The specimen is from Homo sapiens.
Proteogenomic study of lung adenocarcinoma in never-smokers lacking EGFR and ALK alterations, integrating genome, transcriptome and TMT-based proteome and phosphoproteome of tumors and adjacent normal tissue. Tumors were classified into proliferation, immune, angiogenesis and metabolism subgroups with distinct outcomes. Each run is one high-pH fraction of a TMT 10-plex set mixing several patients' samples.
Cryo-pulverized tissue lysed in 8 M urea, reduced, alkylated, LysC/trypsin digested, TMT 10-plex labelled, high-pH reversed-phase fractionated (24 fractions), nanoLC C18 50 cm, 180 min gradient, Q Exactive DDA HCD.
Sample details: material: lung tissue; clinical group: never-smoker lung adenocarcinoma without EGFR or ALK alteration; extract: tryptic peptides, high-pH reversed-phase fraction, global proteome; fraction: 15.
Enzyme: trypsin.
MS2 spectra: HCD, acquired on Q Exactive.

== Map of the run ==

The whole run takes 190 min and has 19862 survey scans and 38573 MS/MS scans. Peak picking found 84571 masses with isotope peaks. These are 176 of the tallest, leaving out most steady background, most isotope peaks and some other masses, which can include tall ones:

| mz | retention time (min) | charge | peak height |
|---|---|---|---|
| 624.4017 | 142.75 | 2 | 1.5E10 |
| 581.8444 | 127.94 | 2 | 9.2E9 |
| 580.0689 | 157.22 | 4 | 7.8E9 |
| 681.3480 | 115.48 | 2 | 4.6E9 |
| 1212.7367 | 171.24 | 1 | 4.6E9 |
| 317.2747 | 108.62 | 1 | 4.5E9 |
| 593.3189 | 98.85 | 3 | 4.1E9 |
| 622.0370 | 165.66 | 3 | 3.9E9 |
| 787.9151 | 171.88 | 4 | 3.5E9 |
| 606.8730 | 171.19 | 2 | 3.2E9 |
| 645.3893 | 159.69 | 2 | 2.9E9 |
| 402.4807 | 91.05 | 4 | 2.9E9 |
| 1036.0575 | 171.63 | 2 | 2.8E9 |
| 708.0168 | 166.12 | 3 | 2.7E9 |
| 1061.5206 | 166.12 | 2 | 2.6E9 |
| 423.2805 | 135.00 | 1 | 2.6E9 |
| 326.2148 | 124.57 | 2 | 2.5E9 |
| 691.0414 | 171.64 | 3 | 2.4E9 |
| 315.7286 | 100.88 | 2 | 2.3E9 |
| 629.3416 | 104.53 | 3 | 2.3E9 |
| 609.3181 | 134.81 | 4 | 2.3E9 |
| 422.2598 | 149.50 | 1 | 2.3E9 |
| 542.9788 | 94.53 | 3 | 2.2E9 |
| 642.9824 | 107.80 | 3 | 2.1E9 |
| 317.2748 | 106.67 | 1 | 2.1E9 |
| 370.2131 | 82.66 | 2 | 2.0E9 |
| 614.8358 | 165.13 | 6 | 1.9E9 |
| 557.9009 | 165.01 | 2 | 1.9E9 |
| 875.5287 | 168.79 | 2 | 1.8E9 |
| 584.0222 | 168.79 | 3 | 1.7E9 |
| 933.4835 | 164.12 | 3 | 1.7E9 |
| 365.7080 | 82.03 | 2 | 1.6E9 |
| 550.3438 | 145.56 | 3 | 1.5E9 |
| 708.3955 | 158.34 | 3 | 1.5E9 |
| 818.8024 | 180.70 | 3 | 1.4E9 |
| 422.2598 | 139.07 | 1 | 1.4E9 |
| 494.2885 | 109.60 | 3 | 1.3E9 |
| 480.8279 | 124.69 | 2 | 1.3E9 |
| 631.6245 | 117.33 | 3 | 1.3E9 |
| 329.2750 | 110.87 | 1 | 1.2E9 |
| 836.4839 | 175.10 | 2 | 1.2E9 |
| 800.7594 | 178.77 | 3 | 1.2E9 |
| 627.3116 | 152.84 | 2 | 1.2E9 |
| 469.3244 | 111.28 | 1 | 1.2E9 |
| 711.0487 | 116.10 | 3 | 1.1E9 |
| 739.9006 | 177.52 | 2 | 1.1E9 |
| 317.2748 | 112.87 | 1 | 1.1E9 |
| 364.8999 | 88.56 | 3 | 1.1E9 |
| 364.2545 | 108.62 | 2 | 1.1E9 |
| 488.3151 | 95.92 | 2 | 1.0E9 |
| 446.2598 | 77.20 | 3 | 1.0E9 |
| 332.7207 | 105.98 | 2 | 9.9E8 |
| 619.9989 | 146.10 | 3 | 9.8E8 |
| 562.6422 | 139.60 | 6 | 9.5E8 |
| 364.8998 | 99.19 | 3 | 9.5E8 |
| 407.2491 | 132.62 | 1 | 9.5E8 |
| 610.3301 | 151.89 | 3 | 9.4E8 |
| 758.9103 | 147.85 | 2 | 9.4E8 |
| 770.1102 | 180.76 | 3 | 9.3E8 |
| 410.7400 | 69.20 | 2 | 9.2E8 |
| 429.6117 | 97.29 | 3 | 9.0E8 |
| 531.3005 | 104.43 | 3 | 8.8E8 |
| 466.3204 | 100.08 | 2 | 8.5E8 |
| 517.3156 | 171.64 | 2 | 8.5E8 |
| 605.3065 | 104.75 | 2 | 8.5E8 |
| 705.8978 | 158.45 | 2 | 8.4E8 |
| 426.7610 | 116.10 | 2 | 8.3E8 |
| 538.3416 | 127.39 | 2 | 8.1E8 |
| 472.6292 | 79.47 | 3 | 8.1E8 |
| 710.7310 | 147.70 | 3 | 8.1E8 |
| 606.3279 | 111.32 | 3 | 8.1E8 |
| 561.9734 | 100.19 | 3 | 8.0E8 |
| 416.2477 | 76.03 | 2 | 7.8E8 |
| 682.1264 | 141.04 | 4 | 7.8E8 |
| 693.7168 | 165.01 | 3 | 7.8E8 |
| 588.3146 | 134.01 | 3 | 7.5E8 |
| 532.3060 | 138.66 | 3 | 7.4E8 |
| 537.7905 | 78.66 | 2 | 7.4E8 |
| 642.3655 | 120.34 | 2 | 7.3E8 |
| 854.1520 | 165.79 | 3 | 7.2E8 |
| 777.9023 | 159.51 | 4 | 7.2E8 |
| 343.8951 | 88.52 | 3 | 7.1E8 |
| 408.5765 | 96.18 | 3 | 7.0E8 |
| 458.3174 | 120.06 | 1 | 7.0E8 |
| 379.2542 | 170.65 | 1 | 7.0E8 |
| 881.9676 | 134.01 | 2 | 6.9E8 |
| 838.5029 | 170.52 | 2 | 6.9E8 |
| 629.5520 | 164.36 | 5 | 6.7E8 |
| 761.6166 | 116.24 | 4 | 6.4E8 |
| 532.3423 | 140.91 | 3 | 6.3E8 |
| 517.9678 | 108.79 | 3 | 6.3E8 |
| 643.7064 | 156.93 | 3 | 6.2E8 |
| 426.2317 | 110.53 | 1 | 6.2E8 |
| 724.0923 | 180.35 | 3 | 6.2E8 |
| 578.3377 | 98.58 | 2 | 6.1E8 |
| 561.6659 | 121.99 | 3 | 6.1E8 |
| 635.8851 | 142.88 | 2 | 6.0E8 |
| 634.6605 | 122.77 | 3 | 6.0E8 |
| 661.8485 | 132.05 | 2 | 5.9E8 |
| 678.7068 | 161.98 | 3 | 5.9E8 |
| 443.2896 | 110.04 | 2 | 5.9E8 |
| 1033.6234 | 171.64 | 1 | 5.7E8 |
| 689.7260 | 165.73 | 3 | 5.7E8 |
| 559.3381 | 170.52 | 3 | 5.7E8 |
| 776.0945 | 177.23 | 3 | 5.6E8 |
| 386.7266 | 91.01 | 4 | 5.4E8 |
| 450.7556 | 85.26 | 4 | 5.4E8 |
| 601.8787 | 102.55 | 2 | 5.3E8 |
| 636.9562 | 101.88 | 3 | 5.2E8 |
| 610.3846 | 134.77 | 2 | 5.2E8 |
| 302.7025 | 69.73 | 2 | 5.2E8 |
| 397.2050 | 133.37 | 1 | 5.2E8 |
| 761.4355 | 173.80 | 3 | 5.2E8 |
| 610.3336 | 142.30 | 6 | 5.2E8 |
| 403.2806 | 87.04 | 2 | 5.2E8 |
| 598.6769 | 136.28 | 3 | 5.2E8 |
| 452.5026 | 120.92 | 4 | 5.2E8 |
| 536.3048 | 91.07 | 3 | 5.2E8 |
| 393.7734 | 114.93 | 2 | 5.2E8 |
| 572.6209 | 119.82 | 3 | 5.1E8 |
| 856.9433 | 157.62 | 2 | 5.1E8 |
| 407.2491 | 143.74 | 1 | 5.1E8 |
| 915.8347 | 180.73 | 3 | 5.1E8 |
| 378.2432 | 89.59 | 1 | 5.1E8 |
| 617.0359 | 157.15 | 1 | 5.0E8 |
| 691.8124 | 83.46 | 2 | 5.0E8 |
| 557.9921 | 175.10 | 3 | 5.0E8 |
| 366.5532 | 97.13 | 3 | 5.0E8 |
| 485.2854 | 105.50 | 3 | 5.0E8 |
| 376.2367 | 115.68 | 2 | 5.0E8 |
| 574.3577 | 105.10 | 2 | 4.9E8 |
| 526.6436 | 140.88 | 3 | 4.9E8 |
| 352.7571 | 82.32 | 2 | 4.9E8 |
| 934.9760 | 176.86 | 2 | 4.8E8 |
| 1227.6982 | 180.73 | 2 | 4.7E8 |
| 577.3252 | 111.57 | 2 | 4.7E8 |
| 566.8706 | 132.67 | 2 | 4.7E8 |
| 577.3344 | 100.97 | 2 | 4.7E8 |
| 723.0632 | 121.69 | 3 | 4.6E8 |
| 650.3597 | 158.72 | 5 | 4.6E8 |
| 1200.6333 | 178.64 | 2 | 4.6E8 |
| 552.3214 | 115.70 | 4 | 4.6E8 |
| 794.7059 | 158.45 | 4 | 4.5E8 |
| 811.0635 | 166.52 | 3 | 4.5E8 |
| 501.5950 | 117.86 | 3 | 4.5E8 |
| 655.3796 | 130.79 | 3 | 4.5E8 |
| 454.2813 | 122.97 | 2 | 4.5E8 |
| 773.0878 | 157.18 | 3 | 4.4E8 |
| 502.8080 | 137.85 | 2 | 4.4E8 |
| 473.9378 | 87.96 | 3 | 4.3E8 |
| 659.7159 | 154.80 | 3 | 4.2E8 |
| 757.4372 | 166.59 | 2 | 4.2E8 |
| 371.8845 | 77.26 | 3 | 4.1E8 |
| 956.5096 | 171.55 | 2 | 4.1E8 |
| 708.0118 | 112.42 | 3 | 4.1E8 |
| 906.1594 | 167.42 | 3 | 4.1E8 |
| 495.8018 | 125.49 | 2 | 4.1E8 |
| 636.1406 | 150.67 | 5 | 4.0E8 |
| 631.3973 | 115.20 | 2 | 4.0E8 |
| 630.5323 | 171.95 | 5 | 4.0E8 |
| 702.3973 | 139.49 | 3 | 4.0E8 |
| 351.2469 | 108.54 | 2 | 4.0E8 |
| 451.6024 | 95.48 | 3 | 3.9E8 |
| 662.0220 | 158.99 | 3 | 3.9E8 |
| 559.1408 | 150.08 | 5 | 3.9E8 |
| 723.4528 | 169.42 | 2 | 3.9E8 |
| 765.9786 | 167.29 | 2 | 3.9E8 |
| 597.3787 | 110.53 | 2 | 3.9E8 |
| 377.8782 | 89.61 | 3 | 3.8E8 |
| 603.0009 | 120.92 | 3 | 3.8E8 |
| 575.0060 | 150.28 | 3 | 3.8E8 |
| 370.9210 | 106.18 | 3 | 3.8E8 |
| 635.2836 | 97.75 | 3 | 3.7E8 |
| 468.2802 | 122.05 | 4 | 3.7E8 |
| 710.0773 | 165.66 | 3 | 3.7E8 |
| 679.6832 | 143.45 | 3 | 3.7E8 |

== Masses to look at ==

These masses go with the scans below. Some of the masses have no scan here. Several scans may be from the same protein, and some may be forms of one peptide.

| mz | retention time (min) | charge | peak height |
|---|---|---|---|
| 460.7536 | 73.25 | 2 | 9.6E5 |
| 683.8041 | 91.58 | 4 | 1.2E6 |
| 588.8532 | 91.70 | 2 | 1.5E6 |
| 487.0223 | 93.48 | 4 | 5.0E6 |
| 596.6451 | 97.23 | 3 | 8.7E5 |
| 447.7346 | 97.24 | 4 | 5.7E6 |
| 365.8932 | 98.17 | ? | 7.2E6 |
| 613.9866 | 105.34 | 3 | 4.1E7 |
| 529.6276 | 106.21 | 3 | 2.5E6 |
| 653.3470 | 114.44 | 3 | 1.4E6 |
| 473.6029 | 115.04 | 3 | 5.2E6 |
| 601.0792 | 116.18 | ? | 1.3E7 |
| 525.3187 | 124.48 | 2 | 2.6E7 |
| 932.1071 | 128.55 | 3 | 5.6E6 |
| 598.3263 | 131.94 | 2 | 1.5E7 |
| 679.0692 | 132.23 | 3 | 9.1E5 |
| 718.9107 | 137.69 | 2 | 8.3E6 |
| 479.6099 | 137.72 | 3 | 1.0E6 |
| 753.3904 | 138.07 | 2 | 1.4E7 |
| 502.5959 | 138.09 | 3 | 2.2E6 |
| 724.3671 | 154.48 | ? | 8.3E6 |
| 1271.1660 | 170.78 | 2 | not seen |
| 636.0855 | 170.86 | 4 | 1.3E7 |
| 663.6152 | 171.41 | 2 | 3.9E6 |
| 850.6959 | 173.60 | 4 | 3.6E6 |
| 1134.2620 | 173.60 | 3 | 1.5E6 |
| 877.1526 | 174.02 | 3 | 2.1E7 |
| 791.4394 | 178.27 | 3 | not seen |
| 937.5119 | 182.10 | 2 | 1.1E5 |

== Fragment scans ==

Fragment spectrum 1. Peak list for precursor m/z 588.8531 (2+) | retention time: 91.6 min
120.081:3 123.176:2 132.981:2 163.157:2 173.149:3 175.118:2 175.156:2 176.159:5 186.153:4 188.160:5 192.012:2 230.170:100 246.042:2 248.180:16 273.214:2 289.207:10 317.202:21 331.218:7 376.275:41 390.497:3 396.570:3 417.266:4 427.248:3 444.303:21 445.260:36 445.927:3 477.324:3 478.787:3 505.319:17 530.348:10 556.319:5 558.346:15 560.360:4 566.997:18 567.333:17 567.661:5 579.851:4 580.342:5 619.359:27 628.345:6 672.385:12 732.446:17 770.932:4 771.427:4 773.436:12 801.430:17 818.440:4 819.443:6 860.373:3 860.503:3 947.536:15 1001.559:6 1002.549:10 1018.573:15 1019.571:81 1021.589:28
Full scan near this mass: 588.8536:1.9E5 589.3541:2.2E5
Best candidate: [+229.1629]-SGAINEK[+229.1629] [high]
Peak assignments:
- whole tag, 230.170
- a1+, 289.207
- b1+, 317.202
- y1+, 376.275
- a3+, 417.266
- b3-H2O+, 427.248
- b3+, 445.260
- y2+, 505.319
- a4+, 530.348
- b4+, 558.346
- prec-H2O++, 579.851
- prec-NH3++, 580.342
- y3+, 619.359
- b5+, 672.385
- y4+, 732.446
- a6+, 773.436
- b6+, 801.430
- y6+, 860.503

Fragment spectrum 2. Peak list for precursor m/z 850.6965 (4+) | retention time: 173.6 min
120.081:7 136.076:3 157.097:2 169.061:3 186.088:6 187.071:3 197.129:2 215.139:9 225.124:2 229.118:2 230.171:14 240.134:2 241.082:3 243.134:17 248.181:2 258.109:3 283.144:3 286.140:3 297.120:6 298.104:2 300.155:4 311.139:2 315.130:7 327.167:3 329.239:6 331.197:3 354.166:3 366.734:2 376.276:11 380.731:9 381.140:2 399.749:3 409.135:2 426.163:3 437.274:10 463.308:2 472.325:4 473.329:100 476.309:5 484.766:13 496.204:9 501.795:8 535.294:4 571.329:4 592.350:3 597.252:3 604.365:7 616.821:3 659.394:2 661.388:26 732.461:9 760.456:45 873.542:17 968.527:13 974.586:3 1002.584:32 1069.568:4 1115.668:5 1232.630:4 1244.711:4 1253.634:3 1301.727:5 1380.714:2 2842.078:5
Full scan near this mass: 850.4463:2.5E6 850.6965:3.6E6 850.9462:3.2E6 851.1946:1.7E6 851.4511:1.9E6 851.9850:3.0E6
Best candidate: [+229.1629]-VFQGVLELEGVEGQELFYTPEM[+15.9949]ADPK[+229.1629] [high]
Peak assignments:
- imm F, 120.081
- imm Y, 136.076
- int. GV, 157.097
- int. EG-H2O, 169.061
- int. QG, 186.088
- int. EG, 187.071
- int. LE-CO, 215.139
- int. LE-H2O, 225.124
- int. VE, 229.118
- whole tag, 230.171
- int. LE, 243.134
- int. QE, 258.109
- int. FY-CO, 283.144
- int. EGV, 286.140
- int. EGQ-H2O, 297.120
- int. LEG, 300.155
- int. FY, 311.139
- int. EGQ, 315.130
- b1+, 329.239
- y1+, 376.276
- y2+, 473.329
- b2+, 476.309
- y3-NH3+, 571.329
- b3+, 604.365
- y4+, 659.394
- b4+, 661.388
- a5+, 732.461
- b5+, 760.456
- b6+, 873.542
- y7-CH4SO+, 968.527
- a7+, 974.586
- b7+, 1002.584
- y8-CH4SO+, 1069.568
- b8+, 1115.668
- y9-CH4SO+, 1232.630
- b9+, 1244.711
- b10+, 1301.727

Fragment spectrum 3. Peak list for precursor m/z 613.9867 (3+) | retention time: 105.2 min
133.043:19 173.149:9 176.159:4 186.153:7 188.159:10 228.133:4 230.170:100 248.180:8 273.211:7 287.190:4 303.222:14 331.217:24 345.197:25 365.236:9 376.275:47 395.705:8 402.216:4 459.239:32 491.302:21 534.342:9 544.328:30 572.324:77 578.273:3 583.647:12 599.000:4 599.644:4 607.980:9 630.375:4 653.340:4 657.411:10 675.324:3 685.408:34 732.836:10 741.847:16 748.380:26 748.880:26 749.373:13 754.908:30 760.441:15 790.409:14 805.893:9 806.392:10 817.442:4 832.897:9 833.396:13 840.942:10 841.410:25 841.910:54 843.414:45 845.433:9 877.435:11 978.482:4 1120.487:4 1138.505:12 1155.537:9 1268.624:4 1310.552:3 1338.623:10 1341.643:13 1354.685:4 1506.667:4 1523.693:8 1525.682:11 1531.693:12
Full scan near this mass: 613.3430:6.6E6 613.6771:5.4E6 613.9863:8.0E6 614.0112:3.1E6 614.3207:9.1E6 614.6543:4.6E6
Best candidate: [+229.1629]-DGGLIC[+57.0215]TSC[+57.0215]RDK[+229.1629] [very high]
Peak assignments:
- imm C(cam), 133.043
- int. GGL, 228.133
- whole tag, 230.170
- b1+, 345.197
- y1+, 376.275
- y4-NH3++, 395.705
- b2+, 402.216
- b3+, 459.239
- y2+, 491.302
- a4+, 544.328
- b4+, 572.324
- y7++, 578.273
- prec-H2O+++, 607.980
- y3-NH3+, 630.375
- a5+, 657.411
- b10++, 675.324
- b5+, 685.408
- b11++, 732.836
- y11++, 748.380
- y11++ M+1, 748.880
- y4-NH3+, 790.409
- a6+, 817.442
- b6+, 845.433
- y5-NH3+, 877.435
- y6-NH3+, 978.482
- y7-NH3+, 1138.505
- y7+, 1155.537
- y8+, 1268.624

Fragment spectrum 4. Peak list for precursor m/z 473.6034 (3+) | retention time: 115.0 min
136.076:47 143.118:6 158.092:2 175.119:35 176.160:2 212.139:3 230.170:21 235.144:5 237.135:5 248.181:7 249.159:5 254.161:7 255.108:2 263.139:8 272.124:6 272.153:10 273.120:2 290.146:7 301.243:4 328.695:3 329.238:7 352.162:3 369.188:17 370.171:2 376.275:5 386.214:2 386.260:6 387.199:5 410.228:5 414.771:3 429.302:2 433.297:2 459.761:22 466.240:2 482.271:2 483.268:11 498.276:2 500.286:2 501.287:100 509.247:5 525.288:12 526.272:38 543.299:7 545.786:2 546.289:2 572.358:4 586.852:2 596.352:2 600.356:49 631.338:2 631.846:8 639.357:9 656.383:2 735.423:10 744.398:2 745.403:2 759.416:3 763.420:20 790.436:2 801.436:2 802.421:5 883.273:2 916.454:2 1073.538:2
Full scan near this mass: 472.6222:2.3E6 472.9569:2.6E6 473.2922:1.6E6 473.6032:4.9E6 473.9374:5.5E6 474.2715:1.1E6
Best candidate: [+229.1629]-VGDVYIPRDR [very high]
Peak assignments:
- imm Y, 136.076
- y1-NH3+, 158.092
- y1+, 175.119
- whole tag, 230.170
- int. VY-CO, 235.144
- int. PR, 254.161
- int. VY, 263.139
- int. GDV, 272.124
- y4++, 272.153
- y2-NH3+, 273.120
- y2+, 290.146
- a1+, 301.243
- y5++, 328.695
- b1+, 329.238
- int. PRD, 369.188
- b2+, 386.260
- y6++, 410.228
- y7++, 459.761
- int. IPRD, 482.271
- b3+, 501.287
- y4-H2O+, 525.288
- y4-NH3+, 526.272
- y4+, 543.299
- y9++, 545.786
- y9++ M+1, 546.289
- a4+, 572.358
- b4+, 600.356
- y5-NH3+, 639.357
- y5+, 656.383
- a5+, 735.423
- b5-H2O+, 745.403
- b5+, 763.420
- y6-H2O+, 801.436
- y6-NH3+, 802.421
- y9-NH3+, 1073.538

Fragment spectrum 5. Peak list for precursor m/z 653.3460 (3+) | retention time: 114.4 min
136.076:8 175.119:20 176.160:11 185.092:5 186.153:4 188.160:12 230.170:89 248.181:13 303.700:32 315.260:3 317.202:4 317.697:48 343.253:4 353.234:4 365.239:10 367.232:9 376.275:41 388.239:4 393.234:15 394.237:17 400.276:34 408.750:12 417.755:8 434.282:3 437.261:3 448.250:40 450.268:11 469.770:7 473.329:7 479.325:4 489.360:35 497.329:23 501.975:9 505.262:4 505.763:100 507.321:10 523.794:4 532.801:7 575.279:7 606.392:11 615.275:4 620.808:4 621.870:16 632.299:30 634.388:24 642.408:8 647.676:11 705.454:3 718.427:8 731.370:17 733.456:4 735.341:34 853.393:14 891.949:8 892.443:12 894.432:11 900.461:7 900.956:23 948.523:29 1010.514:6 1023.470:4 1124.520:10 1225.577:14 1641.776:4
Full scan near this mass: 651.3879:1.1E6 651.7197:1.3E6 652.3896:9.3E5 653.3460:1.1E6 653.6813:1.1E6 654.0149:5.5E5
Best candidate: [+229.1629]-LGPHVTTEYVGPSSER [very high]
Peak assignments:
- imm Y, 136.076
- y1+, 175.119
- whole tag, 230.170
- a1+, 315.260
- b4++, 317.697
- b1+, 343.253
- b5++, 367.232
- b2+, 400.276
- b6-H2O++, 408.750
- b6++, 417.755
- b3+, 497.329
- b8-H2O++, 523.794
- b8++, 532.801
- y5+, 575.279
- a4+, 606.392
- y6-NH3+, 615.275
- y6+, 632.299
- b4+, 634.388
- y7+, 731.370
- b5+, 733.456
- y8+, 894.432
- y9+, 1023.470
- y10+, 1124.520
- y11+, 1225.577

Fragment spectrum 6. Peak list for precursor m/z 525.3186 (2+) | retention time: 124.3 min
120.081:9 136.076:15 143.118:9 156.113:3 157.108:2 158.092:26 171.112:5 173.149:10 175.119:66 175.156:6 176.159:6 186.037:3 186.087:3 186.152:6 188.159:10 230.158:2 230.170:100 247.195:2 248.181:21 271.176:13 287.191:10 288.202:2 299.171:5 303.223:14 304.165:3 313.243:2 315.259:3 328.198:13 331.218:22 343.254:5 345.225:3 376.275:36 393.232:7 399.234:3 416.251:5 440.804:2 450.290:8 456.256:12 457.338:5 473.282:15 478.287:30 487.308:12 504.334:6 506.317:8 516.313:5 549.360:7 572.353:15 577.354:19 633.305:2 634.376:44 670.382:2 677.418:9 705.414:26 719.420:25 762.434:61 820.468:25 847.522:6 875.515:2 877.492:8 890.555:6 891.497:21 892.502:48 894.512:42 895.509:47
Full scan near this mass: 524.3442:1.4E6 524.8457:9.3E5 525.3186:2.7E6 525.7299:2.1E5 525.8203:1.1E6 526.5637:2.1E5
Best candidate: [+229.1629]-TFVGAGLR [very high]
Peak assignments:
- imm F, 120.081
- int. GL-CO, 143.118
- y1-H2O+, 157.108
- y1-NH3+, 158.092
- int. GL, 171.112
- y1+, 175.119
- int. GAG, 186.087
- whole tag, 230.170
- y2-NH3+, 271.176
- y2+, 288.202
- int. GAGL, 299.171
- a1+, 303.223
- int. FVG, 304.165
- y3-NH3+, 328.198
- b1+, 331.218
- y3+, 345.225
- y4-NH3+, 399.234
- a2+, 450.290
- y5-NH3+, 456.256
- y5+, 473.282
- b2+, 478.287
- prec-H2O++, 516.313
- a3+, 549.360
- y6+, 572.353
- b3+, 577.354
- b4+, 634.376
- a5+, 677.418
- b5+, 705.414
- y7+, 719.420
- b6+, 762.434
- a7+, 847.522
- b7+, 875.515

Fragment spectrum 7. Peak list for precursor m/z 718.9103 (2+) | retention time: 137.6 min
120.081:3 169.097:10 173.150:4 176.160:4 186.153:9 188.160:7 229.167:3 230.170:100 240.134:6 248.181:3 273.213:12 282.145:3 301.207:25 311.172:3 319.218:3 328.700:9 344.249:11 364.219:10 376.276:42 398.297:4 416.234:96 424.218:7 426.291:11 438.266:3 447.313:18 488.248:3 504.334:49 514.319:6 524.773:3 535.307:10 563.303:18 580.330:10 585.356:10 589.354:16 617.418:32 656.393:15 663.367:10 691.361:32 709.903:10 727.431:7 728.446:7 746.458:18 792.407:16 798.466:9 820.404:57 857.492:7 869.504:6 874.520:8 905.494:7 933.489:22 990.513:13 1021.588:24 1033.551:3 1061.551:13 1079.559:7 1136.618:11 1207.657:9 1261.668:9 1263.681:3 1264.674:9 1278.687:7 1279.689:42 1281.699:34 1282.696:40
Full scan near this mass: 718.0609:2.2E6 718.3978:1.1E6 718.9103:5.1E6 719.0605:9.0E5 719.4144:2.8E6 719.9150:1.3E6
Best candidate: [+229.1629]-ADFQELGAK[+229.1629] [very high]
Peak assignments:
- imm F, 120.081
- whole tag, 230.170
- a1+, 273.213
- b1+, 301.207
- y1+, 376.276
- b2+, 416.234
- y2+, 447.313
- y3+, 504.334
- a3+, 535.307
- b3+, 563.303
- y4+, 617.418
- a4+, 663.367
- b4+, 691.361
- prec-H2O++, 709.903
- y5-H2O+, 728.446
- y5+, 746.458
- a5+, 792.407
- b5+, 820.404
- y6-NH3+, 857.492
- y6+, 874.520
- a6+, 905.494
- b6+, 933.489
- b7+, 990.513
- y7+, 1021.588
- a8+, 1033.551
- b8+, 1061.551
- y8+, 1136.618

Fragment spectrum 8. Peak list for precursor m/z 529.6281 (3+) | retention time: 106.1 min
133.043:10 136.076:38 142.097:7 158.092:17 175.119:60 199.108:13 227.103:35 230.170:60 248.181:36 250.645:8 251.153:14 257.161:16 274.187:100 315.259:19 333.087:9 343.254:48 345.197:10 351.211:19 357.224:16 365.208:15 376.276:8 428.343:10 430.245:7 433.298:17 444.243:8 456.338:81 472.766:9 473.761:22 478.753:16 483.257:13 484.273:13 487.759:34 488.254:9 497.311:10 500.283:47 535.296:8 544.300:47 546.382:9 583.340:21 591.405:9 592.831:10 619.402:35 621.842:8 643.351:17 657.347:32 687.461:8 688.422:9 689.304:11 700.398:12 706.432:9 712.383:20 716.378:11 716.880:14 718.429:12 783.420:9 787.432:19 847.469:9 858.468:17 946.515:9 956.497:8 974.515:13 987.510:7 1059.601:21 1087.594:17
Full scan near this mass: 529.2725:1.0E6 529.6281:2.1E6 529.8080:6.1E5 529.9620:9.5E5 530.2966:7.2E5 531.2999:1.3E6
Best candidate: [+229.1629]-DRVEASSLPEVR [very high]
Peak assignments:
- y1-NH3+, 158.092
- y1+, 175.119
- int. PE-CO, 199.108
- int. PE, 227.103
- whole tag, 230.170
- y4++, 250.645
- b2++, 251.153
- y2-NH3+, 257.161
- y2+, 274.187
- b1+, 345.197
- b4++, 365.208
- b6++, 444.243
- b7-H2O++, 478.753
- y4-NH3+, 483.257
- b2-NH3+, 484.273
- b7++, 487.759
- y4+, 500.283
- b8-H2O++, 535.296
- b8++, 544.300
- b3-NH3+, 583.340
- b9++, 592.831
- y11++, 621.842
- b10++, 657.347
- y6+, 700.398
- b4-NH3+, 712.383
- b5-NH3+, 783.420
- y7+, 787.432
- y8+, 858.468
- a7+, 946.515
- b7-H2O+, 956.497
- b7+, 974.515
- y9+, 987.510
- a8+, 1059.601
- b8+, 1087.594

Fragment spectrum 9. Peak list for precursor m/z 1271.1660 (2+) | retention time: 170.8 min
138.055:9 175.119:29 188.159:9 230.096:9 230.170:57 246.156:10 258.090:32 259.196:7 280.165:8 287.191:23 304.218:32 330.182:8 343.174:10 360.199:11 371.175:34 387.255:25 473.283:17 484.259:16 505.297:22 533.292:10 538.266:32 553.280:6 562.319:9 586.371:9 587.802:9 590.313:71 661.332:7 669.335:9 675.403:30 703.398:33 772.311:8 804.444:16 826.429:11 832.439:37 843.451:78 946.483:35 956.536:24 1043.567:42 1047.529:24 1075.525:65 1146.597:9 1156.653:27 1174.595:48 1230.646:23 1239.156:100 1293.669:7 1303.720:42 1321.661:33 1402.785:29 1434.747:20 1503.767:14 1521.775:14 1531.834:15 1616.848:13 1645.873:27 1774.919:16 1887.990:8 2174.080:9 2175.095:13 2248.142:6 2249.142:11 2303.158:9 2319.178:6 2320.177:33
Best candidate: [+229.1629]-GM[+15.9949]YGIENEVFLSLPC[+57.0215]ILNAR [high]
Peak assignments:
- y1+, 175.119
- whole tag, 230.170
- y2+, 246.156
- a1+, 259.196
- b1+, 287.191
- y3-NH3+, 343.174
- y3+, 360.199
- int. LPC[+57.0215], 371.175
- y4+, 473.283
- int. LPC[+57.0215]I, 484.259
- b3-CH4SO+, 533.292
- y5+, 586.371
- b4-CH4SO+, 590.313
- int. PC[+57.0215]ILNA, 669.335
- b5-CH4SO+, 703.398
- y7-NH3+, 826.429
- b6-CH4SO+, 832.439
- y7+, 843.451
- b7-CH4SO+, 946.483
- y8+, 956.536
- y9+, 1043.567
- b8-CH4SO+, 1075.525
- y10+, 1156.653
- b9-CH4SO+, 1174.595
- prec-CH4SO++, 1239.156
- y11+, 1303.720
- b10-CH4SO+, 1321.661
- y12+, 1402.785
- b11-CH4SO+, 1434.747
- b12-CH4SO+, 1521.775
- y13+, 1531.834
- y14+, 1645.873
- y15+, 1774.919
- y16+, 1887.990

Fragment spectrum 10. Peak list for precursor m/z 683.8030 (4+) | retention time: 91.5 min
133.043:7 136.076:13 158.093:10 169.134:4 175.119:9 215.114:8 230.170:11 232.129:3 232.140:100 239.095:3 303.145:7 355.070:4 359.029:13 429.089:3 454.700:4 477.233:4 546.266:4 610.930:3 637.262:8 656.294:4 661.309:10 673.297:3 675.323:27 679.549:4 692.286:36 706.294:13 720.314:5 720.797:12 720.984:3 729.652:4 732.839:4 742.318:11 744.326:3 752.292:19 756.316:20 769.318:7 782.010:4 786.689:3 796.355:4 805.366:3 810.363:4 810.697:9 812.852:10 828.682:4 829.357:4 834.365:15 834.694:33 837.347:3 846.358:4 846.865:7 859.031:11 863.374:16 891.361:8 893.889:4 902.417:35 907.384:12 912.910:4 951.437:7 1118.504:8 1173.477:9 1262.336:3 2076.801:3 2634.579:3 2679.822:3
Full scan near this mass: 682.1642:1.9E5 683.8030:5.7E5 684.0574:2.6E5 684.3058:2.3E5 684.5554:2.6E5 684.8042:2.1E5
Best candidate: [+229.1629]-C[+57.0215]SC[+57.0215]DRVTC[+57.0215]DGAYRPVC[+57.0215]AQDGR [very high]
Peak assignments:
- imm C(cam), 133.043
- imm Y, 136.076
- y1-NH3+, 158.093
- y1+, 175.119
- y2-NH3+, 215.114
- whole tag, 230.170
- y2+, 232.140
- b5++, 454.700
- b2+, 477.233
- y5+, 546.266
- b13+++, 610.930
- b3+, 637.262
- y12++, 675.323
- prec-NH3++++, 679.549
- b9++, 692.286
- y6+, 706.294
- b10++, 720.797
- b16+++, 729.652
- y13++, 732.839
- b4+, 752.292
- b11++, 756.316
- y7+, 805.366
- y14++, 812.852
- b19+++, 834.365
- b19+++ M+1, 834.694
- y15++, 863.374
- b5-NH3+, 891.361
- y8+, 902.417
- b13-NH3++, 907.384
- y16++, 912.910

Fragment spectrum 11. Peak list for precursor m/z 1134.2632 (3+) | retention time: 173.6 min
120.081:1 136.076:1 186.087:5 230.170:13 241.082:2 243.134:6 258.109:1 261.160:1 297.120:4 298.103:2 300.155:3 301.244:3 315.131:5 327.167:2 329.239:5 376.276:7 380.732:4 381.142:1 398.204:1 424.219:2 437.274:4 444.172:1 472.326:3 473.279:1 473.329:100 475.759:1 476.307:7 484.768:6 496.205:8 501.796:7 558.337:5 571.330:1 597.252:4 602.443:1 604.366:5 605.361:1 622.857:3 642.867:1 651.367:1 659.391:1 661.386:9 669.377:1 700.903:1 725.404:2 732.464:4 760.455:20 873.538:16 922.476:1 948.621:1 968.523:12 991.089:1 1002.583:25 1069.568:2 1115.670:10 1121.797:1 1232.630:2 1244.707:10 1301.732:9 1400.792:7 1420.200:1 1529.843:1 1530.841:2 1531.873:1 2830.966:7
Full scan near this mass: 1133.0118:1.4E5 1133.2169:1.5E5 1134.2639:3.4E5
Best candidate: [+229.1629]-VFQGVLELEGVEGQELFYTPEM[+15.9949]ADPK[+229.1629] via the M+1 peak [moderate]; or [+229.1629]-VFQGVLELEGVEGQELFYTP[+15.9949]EMADPK[+229.1629] via the M+1 peak [very low]
The site of the modification is ambiguous.
Peak assignments, taking the likeliest candidate:
- imm F, 120.081
- imm Y, 136.076
- int. QG, 186.087
- whole tag, 230.170
- int. LE, 243.134
- int. QE, 258.109
- int. LF, 261.160
- int. EGQ-H2O, 297.120
- int. LEG, 300.155
- a1+, 301.244
- int. EGQ, 315.131
- b1+, 329.239
- y1+, 376.276
- int. EGQE, 444.172
- y2+, 473.329
- b2+, 476.307
- y3-NH3+, 571.330
- b3+, 604.366
- y4+, 659.391
- b4+, 661.386
- a5+, 732.464
- b5+, 760.455
- b6+, 873.538
- y7-CH4SO+, 968.523
- b7+, 1002.583
- y8-CH4SO+, 1069.568
- b8+, 1115.670
- y9-CH4SO+, 1232.630
- b9+, 1244.707
- b10+, 1301.732
- b11+, 1400.792
- b12+, 1529.843
- b12+ M+1, 1530.841

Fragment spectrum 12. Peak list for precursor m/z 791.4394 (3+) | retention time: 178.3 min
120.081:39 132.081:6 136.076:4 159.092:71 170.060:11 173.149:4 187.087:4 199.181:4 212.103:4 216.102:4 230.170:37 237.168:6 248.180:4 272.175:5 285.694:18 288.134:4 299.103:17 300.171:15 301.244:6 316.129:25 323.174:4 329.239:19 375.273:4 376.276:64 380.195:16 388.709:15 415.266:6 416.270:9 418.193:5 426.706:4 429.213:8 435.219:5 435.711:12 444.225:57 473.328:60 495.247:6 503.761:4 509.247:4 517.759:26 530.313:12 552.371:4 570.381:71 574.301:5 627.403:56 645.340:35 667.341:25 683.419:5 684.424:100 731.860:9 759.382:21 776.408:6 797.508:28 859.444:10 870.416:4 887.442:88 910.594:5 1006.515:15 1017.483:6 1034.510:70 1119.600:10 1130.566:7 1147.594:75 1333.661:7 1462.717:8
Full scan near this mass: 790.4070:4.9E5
Best candidate: [+229.1629]-VSNDNQFLWELIGGPPK[+229.1629] [very high]
Peak assignments:
- imm F, 120.081
- imm W, 159.092
- int. GGP, 212.103
- whole tag, 230.170
- y2++, 237.168
- int. LW-CO, 272.175
- y3++, 285.694
- int. WE-CO, 288.134
- int. LW, 300.171
- a1+, 301.244
- int. WE, 316.129
- b1+, 329.239
- y1+, 376.276
- b2+, 416.270
- int. LWE, 429.213
- y2+, 473.328
- b3+, 530.313
- y3-H2O+, 552.371
- y3+, 570.381
- y4+, 627.403
- b4+, 645.340
- y5+, 684.424
- b5+, 759.382
- y6+, 797.508
- a6+, 859.444
- b6-NH3+, 870.416
- b6+, 887.442
- y7+, 910.594
- a7+, 1006.515
- b7-NH3+, 1017.483
- b7+, 1034.510
- a8+, 1119.600
- b8-NH3+, 1130.566
- b8+, 1147.594
- b10+, 1462.717

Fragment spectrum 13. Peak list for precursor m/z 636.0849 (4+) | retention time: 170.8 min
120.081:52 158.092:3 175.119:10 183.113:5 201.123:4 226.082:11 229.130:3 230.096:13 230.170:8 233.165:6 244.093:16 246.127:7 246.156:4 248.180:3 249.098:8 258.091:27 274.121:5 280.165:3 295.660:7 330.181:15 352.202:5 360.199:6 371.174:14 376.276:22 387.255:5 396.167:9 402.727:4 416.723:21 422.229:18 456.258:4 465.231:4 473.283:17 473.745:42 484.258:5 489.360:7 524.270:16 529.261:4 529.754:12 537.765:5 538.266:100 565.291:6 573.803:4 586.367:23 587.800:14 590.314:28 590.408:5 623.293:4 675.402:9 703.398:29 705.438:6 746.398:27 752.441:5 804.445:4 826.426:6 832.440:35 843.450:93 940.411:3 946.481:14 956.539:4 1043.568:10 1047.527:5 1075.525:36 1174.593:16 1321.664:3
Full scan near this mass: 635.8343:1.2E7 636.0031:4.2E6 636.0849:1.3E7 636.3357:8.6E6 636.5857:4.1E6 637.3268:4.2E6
The same neutral mass as scan 9, in a different charge state and at about the same time. Recurring here: scan 9's y1+, y2+, y3+, y4+, y5+, y7+, y8+ and y9+.
Best candidate: [+229.1629]-GM[+15.9949]YGIENEVFLSLPC[+57.0215]ILNAR [high]
Peak assignments:
- imm F, 120.081
- y1-NH3+, 158.092
- y1+, 175.119
- y2-NH3+, 229.130
- whole tag, 230.170
- y2+, 246.156
- y3+, 360.199
- int. LPC[+57.0215], 371.174
- y7++, 422.229
- y4-NH3+, 456.258
- y4+, 473.283
- int. LPC[+57.0215]I, 484.258
- y5+, 586.367
- b4-CH4SO+, 590.314
- b5-CH4SO+, 703.398
- y6+, 746.398
- y7-NH3+, 826.426
- b6-CH4SO+, 832.440
- y7+, 843.450
- b7-CH4SO+, 946.481
- y8+, 956.539
- y9+, 1043.568
- b8-CH4SO+, 1075.525
- b9-CH4SO+, 1174.593
- b10-CH4SO+, 1321.664

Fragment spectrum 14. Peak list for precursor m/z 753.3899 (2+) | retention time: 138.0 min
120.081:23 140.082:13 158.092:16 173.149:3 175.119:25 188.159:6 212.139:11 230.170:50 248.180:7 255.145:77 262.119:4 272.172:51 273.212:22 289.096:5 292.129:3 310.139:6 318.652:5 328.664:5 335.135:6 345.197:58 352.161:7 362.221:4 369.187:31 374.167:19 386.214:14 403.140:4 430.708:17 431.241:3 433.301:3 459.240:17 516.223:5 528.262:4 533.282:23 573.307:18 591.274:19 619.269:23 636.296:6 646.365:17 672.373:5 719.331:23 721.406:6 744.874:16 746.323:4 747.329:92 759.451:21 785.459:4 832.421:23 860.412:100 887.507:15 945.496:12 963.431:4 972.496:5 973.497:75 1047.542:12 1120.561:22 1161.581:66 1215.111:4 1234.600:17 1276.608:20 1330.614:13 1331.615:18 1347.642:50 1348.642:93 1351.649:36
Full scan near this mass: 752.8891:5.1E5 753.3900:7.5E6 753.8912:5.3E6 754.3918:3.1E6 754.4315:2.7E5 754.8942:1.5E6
Best candidate: [+229.1629]-DNC[+57.0215]QLLFNPR [very high]
Peak assignments:
- imm F, 120.081
- y1-NH3+, 158.092
- y1+, 175.119
- whole tag, 230.170
- y2-NH3+, 255.145
- int. FN, 262.119
- y2+, 272.172
- int. C[+57.0215]Q, 289.096
- b1+, 345.197
- y3-NH3+, 369.187
- y3+, 386.214
- int. NC[+57.0215]Q, 403.140
- a2+, 431.241
- b2+, 459.240
- int. NC[+57.0215]QL, 516.223
- y4+, 533.282
- a3+, 591.274
- b3+, 619.269
- y5+, 646.365
- a4+, 719.331
- prec-NH3++, 744.874
- b4+, 747.329
- y6+, 759.451
- a5+, 832.421
- b5+, 860.412
- y7+, 887.507
- a6+, 945.496
- b6+, 973.497
- y8+, 1047.542
- b7+, 1120.561
- y9+, 1161.581
- b8+, 1234.600

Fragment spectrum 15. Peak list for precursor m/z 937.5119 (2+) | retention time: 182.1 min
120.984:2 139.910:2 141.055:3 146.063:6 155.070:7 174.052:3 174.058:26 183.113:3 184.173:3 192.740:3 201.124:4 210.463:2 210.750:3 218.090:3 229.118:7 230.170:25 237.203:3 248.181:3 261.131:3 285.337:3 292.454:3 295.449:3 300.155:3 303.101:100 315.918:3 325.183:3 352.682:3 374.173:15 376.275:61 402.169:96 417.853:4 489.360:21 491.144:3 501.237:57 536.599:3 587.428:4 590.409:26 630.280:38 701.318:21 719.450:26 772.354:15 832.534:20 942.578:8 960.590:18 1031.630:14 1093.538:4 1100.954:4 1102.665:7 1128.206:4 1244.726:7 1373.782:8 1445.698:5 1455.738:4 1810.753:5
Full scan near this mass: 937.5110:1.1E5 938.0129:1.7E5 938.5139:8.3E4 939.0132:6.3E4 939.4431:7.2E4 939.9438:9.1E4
Best candidate: [+42.0106]-MEVVEAAAAQLETLK[+229.1629] [very high]
Peak assignments:
- a1+, 146.063
- b1+, 174.058
- int. EV-CO, 201.124
- int. EV, 229.118
- whole tag, 230.170
- int. VEA, 300.155
- b2+, 303.101
- a3+, 374.173
- y1+, 376.275
- b3+, 402.169
- y2+, 489.360
- b4+, 501.237
- y3+, 590.409
- b5+, 630.280
- b6+, 701.318
- y4+, 719.450
- b7+, 772.354
- y5+, 832.534
- y6-H2O+, 942.578
- y6+, 960.590
- y7+, 1031.630
- y8+, 1102.665
- y11+, 1373.782

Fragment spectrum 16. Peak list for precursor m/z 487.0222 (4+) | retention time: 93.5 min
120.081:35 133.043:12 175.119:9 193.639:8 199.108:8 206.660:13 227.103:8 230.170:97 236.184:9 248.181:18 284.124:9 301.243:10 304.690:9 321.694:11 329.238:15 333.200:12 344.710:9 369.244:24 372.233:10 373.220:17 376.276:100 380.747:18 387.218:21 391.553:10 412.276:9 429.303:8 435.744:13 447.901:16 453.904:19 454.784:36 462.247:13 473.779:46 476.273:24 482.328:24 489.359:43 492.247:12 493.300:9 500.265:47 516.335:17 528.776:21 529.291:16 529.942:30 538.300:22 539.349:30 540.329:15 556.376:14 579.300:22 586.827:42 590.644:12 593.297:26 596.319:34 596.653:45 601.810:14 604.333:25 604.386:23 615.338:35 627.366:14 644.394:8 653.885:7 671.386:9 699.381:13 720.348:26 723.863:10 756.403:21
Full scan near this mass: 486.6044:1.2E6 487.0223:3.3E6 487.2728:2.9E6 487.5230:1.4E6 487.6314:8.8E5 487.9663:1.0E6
Best candidate: [+229.1629]-RLGC[+57.0215]GPEGERDIK[+229.1629] [very high]
Peak assignments:
- imm C(cam), 133.043
- b1++, 193.639
- int. PE-CO, 199.108
- int. PE, 227.103
- whole tag, 230.170
- int. GPE, 284.124
- y4-NH3++, 372.233
- y1+, 376.276
- y4++, 380.747
- b5++, 387.218
- y8+++, 391.553
- b6++, 435.744
- b10+++, 447.901
- y6++, 473.779
- b2-NH3+, 482.328
- y2+, 489.359
- b7++, 500.265
- b8++, 528.776
- y7-H2O++, 529.291
- y7++, 538.300
- b3-NH3+, 539.349
- b3+, 556.376
- y8++, 586.827
- b9++, 593.297
- y3+, 604.386
- y9++, 615.338
- b4-NH3+, 699.381
- b11-NH3++, 720.348
- y11++, 723.863
- b5-NH3+, 756.403

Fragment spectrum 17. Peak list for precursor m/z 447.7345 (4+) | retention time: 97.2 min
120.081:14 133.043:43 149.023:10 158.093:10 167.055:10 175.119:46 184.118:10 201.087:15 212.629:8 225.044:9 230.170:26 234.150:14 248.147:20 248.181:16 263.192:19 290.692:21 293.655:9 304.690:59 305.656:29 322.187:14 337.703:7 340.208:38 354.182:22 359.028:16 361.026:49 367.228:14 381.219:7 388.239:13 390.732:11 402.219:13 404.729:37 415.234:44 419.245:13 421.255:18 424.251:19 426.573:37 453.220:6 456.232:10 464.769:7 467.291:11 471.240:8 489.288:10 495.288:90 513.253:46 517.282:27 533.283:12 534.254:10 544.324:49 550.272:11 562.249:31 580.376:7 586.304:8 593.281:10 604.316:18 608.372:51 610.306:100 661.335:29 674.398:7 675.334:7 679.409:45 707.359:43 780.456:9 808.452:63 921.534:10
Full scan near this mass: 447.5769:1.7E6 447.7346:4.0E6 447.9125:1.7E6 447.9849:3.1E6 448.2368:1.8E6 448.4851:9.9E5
Best candidate: [+229.1629]-HGALAELC[+57.0215]PPGGSHR [very high]
Peak assignments:
- imm C(cam), 133.043
- y1-NH3+, 158.093
- y1+, 175.119
- b1++, 184.118
- int. AE, 201.087
- b2++, 212.629
- whole tag, 230.170
- b3++, 248.147
- b4++, 304.690
- y6++, 305.656
- b5++, 340.208
- y7++, 354.182
- b1+, 367.228
- b6++, 404.729
- b2+, 424.251
- y4+, 456.232
- a3+, 467.291
- b3+, 495.288
- y5+, 513.253
- a4+, 580.376
- y6-NH3+, 593.281
- b4+, 608.372
- y6+, 610.306
- b5+, 679.409
- y7+, 707.359
- a6+, 780.456
- b6+, 808.452
- b7+, 921.534

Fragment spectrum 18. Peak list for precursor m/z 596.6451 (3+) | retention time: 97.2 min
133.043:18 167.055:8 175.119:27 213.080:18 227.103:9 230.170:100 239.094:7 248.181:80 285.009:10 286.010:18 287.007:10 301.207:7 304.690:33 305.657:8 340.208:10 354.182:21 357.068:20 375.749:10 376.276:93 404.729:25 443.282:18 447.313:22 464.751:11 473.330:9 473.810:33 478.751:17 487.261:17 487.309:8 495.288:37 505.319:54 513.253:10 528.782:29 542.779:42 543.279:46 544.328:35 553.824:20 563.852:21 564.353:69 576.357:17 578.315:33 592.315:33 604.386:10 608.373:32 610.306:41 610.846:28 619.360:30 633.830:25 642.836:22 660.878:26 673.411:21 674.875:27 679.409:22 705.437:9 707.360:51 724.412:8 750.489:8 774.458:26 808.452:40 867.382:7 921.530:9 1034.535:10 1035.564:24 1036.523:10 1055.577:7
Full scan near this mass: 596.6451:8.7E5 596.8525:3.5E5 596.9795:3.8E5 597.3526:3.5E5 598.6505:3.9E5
The same neutral mass as scan 17, in a different charge state and at about the same time. Recurring here: scan 17's b6++, b7+, y1+, y5+, y6+, y6++, y7+ and y7++.
Best candidate: [+229.1629]-HGALAELC[+57.0215]PPGGSHR [very high]
Peak assignments:
- imm C(cam), 133.043
- y1+, 175.119
- whole tag, 230.170
- b4++, 304.690
- y6++, 305.657
- b5++, 340.208
- y7++, 354.182
- b6++, 404.729
- b3+, 495.288
- y5+, 513.253
- b4+, 608.373
- y6+, 610.306
- b5+, 679.409
- y7+, 707.360
- b6+, 808.452
- y8+, 867.382
- b7+, 921.530

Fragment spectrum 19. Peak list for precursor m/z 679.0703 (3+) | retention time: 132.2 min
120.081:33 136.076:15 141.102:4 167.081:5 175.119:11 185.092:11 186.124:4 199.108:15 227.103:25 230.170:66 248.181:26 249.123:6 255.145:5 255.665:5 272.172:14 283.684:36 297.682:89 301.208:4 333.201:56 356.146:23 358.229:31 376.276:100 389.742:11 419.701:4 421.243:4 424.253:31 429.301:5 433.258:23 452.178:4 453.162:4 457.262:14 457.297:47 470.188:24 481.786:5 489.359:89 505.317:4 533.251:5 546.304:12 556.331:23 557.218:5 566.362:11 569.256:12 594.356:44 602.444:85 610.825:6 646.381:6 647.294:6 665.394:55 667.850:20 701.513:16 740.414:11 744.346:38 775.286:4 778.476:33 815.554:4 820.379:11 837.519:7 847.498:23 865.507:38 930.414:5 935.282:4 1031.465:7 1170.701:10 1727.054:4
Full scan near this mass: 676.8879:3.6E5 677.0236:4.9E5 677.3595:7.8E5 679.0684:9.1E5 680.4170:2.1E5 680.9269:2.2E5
Best candidate: [+229.1629]-QVHALSPEENVIIK[+229.1629] [very high]
Peak assignments:
- int. SP-H2O, 167.081
- int. SP, 185.092
- int. PE-CO, 199.108
- int. PE, 227.103
- whole tag, 230.170
- b3++, 297.682
- b4++, 333.201
- int. PEE, 356.146
- b1+, 358.229
- y1+, 376.276
- b5++, 389.742
- b6-H2O++, 424.253
- a2+, 429.301
- b6++, 433.258
- b2+, 457.297
- int. PEEN, 470.188
- b7++, 481.786
- y2+, 489.359
- b8++, 546.304
- a3+, 566.362
- int. PEENV, 569.256
- b3+, 594.356
- y3+, 602.444
- b9++, 610.825
- b4+, 665.394
- b10++, 667.850
- y4+, 701.513
- b5+, 778.476
- y5+, 815.554
- a6+, 837.519
- b6-H2O+, 847.498
- b6+, 865.507
- y8+, 1170.701

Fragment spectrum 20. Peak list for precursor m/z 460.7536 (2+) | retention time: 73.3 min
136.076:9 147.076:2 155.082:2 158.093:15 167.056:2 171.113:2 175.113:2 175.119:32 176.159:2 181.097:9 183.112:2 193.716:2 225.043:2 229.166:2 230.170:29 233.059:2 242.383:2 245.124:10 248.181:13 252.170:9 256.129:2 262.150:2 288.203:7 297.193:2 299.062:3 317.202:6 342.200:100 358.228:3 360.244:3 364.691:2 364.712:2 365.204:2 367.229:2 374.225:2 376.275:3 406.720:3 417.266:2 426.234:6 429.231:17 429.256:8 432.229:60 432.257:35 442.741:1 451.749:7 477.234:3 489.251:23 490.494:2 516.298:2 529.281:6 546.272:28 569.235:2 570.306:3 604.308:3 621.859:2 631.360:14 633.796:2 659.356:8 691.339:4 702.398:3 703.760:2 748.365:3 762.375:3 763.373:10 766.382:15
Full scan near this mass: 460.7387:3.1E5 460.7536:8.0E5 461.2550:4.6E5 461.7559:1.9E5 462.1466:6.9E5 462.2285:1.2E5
Best candidate: [+229.1629]-SGDGISR [high]
Peak assignments:
- y1-NH3+, 158.093
- y1+, 175.119
- whole tag, 230.170
- y2-NH3+, 245.124
- y2+, 262.150
- b1+, 317.202
- b2+, 374.225
- y4+, 432.257
- prec-H2O++, 451.749
- b3+, 489.251
- b4+, 546.272
- y6+, 604.308
- a5+, 631.360
- b5+, 659.356

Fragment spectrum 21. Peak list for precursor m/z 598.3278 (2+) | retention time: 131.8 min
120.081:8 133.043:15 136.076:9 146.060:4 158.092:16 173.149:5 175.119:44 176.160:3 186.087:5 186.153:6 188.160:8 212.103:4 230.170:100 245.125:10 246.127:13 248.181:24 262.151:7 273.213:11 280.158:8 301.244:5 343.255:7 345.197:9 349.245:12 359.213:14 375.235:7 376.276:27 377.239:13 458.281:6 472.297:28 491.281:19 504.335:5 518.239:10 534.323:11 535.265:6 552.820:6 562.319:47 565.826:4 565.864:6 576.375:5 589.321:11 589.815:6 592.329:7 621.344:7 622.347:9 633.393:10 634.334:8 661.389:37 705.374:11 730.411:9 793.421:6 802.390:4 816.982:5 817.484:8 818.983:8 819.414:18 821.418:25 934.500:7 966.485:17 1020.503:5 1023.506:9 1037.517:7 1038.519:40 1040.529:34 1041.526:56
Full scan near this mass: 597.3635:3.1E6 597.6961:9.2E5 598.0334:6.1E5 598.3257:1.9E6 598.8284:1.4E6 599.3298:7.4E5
Best candidate: [+229.1629]-FNAVC[+57.0215]LSR [very high]
Peak assignments:
- imm F, 120.081
- imm C(cam), 133.043
- y1-NH3+, 158.092
- y1+, 175.119
- whole tag, 230.170
- y2-NH3+, 245.125
- y2+, 262.151
- a1+, 349.245
- y3+, 375.235
- b1+, 377.239
- b2+, 491.281
- y4-NH3+, 518.239
- a3+, 534.323
- y4+, 535.265
- b3+, 562.319
- prec-H2O++, 589.321
- prec-NH3++, 589.815
- a4+, 633.393
- y5+, 634.334
- b4+, 661.389
- y6+, 705.374
- a5+, 793.421
- y7-NH3+, 802.390
- y7+, 819.414
- b5+, 821.418
- b6+, 934.500

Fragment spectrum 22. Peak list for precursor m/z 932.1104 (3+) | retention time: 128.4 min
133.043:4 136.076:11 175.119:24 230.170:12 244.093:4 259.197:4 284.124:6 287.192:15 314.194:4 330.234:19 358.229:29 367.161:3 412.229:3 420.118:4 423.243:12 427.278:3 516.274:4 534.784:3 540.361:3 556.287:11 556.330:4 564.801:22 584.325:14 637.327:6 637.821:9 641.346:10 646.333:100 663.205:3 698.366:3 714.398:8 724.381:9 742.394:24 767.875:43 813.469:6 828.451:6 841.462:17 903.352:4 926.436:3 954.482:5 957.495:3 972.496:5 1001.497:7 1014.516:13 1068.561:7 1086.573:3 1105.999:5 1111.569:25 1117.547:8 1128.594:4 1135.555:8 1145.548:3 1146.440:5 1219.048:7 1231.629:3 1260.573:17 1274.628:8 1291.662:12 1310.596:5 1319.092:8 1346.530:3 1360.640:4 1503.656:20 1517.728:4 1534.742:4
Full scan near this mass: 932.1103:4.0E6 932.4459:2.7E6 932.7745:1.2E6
Best candidate: [+229.1629]-GAPEGTVC[+57.0215]GSDGADYPGEC[+57.0215]QLLRR [very high]
Peak assignments:
- imm C(cam), 133.043
- imm Y, 136.076
- y1+, 175.119
- whole tag, 230.170
- int. DGA, 244.093
- a1+, 259.197
- int. PEG, 284.124
- b1+, 287.192
- y2-NH3+, 314.194
- a2+, 330.234
- b2+, 358.229
- int. C[+57.0215]GSD, 420.118
- y6++, 423.243
- y3-NH3+, 427.278
- y8++, 516.274
- y4-NH3+, 540.361
- y9-NH3++, 556.287
- a4+, 556.330
- y9++, 564.801
- b4+, 584.325
- y10-H2O++, 637.327
- y10-NH3++, 637.821
- b5+, 641.346
- y10++, 646.333
- a6+, 714.398
- b6-H2O+, 724.381
- b6+, 742.394
- y13++, 767.875
- a7+, 813.469
- y6-NH3+, 828.451
- b7+, 841.462
- prec-NH3+++, 926.436
- y7-NH3+, 957.495
- b8+, 1001.497
- y8-NH3+, 1014.516
- y20++, 1105.999
- y9-NH3+, 1111.569
- a10+, 1117.547
- y9+, 1128.594
- b10+, 1145.548
- y22++, 1219.048
- b11+, 1260.573
- y10-NH3+, 1274.628
- y10+, 1291.662
- b23++, 1310.596
- b14+, 1503.656
- y13-NH3+, 1517.728
- y13+, 1534.742

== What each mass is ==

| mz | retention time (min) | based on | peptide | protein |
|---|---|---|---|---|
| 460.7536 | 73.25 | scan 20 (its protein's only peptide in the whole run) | [+229.1629]-SGDGISR | SIN3B (rests on one peptide) |
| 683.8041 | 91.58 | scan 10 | [+229.1629]-C[+57.0215]SC[+57.0215]DRVTC[+57.0215]DGAYRPVC[+57.0215]AQDGR | AGRN |
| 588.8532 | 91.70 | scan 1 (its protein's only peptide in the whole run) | [+229.1629]-SGAINEK[+229.1629] | TBC1D9 (rests on one peptide) |
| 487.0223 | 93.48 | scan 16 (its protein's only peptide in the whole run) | [+229.1629]-RLGC[+57.0215]GPEGERDIK[+229.1629] | PRKCB (rests on one peptide) |
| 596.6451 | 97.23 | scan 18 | [+229.1629]-HGALAELC[+57.0215]PPGGSHR | MLPH |
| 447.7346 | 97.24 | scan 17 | [+229.1629]-HGALAELC[+57.0215]PPGGSHR | MLPH |
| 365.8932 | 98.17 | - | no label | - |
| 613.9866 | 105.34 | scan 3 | [+229.1629]-DGGLIC[+57.0215]TSC[+57.0215]RDK[+229.1629] | CORO1A |
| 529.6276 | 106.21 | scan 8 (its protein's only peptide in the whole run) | [+229.1629]-DRVEASSLPEVR | LARP7 (rests on one peptide) |
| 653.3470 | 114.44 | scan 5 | [+229.1629]-LGPHVTTEYVGPSSER | THBS2 |
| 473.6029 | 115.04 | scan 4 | [+229.1629]-VGDVYIPRDR | SRSF2 |
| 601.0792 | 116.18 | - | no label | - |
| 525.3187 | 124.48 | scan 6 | [+229.1629]-TFVGAGLR | AGRN |
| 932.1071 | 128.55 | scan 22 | [+229.1629]-GAPEGTVC[+57.0215]GSDGADYPGEC[+57.0215]QLLRR | AGRN |
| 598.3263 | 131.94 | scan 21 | [+229.1629]-FNAVC[+57.0215]LSR | AGRN |
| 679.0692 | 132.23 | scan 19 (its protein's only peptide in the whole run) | [+229.1629]-QVHALSPEENVIIK[+229.1629] | DRAM2 (rests on one peptide) |
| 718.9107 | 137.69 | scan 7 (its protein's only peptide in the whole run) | [+229.1629]-ADFQELGAK[+229.1629] | MMRN2 (rests on one peptide) |
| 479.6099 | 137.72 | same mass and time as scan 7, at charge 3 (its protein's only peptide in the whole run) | [+229.1629]-ADFQELGAK[+229.1629] | MMRN2 (rests on one peptide) |
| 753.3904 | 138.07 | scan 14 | [+229.1629]-DNC[+57.0215]QLLFNPR | THBS2 |
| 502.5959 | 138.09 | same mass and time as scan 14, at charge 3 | [+229.1629]-DNC[+57.0215]QLLFNPR | THBS2 |
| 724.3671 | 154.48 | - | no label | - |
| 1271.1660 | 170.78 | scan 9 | [+229.1629]-GM[+15.9949]YGIENEVFLSLPC[+57.0215]ILNAR | LDHB |
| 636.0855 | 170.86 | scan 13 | [+229.1629]-GM[+15.9949]YGIENEVFLSLPC[+57.0215]ILNAR | LDHB |
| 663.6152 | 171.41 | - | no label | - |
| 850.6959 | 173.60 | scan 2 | [+229.1629]-VFQGVLELEGVEGQELFYTPEM[+15.9949]ADPK[+229.1629] | AGRN |
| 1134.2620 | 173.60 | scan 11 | [+229.1629]-VFQGVLELEGVEGQELFYTPEM[+15.9949]ADPK[+229.1629] via the M+1 peak (site uncertain) | AGRN |
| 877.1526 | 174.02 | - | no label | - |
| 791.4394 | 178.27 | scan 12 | [+229.1629]-VSNDNQFLWELIGGPPK[+229.1629] | THBS2 |
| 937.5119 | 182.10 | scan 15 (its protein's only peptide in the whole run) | [+42.0106]-MEVVEAAAAQLETLK[+229.1629] | NAF1 (rests on one peptide) |

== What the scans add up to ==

- Scans 2, 6, 10, 11, 21 and 22: 5 peptides of Agrin (AGRN, O00468). These scans cover residues 278-301, 401-408, 414-434, 1133-1158 and 1510-1517 of its 2068 residues.
- Scans 5, 12 and 14: 3 peptides of Thrombospondin-2 (THBS2, P35442). These scans cover residues 246-261, 297-313 and 754-763 of its 1172 residues.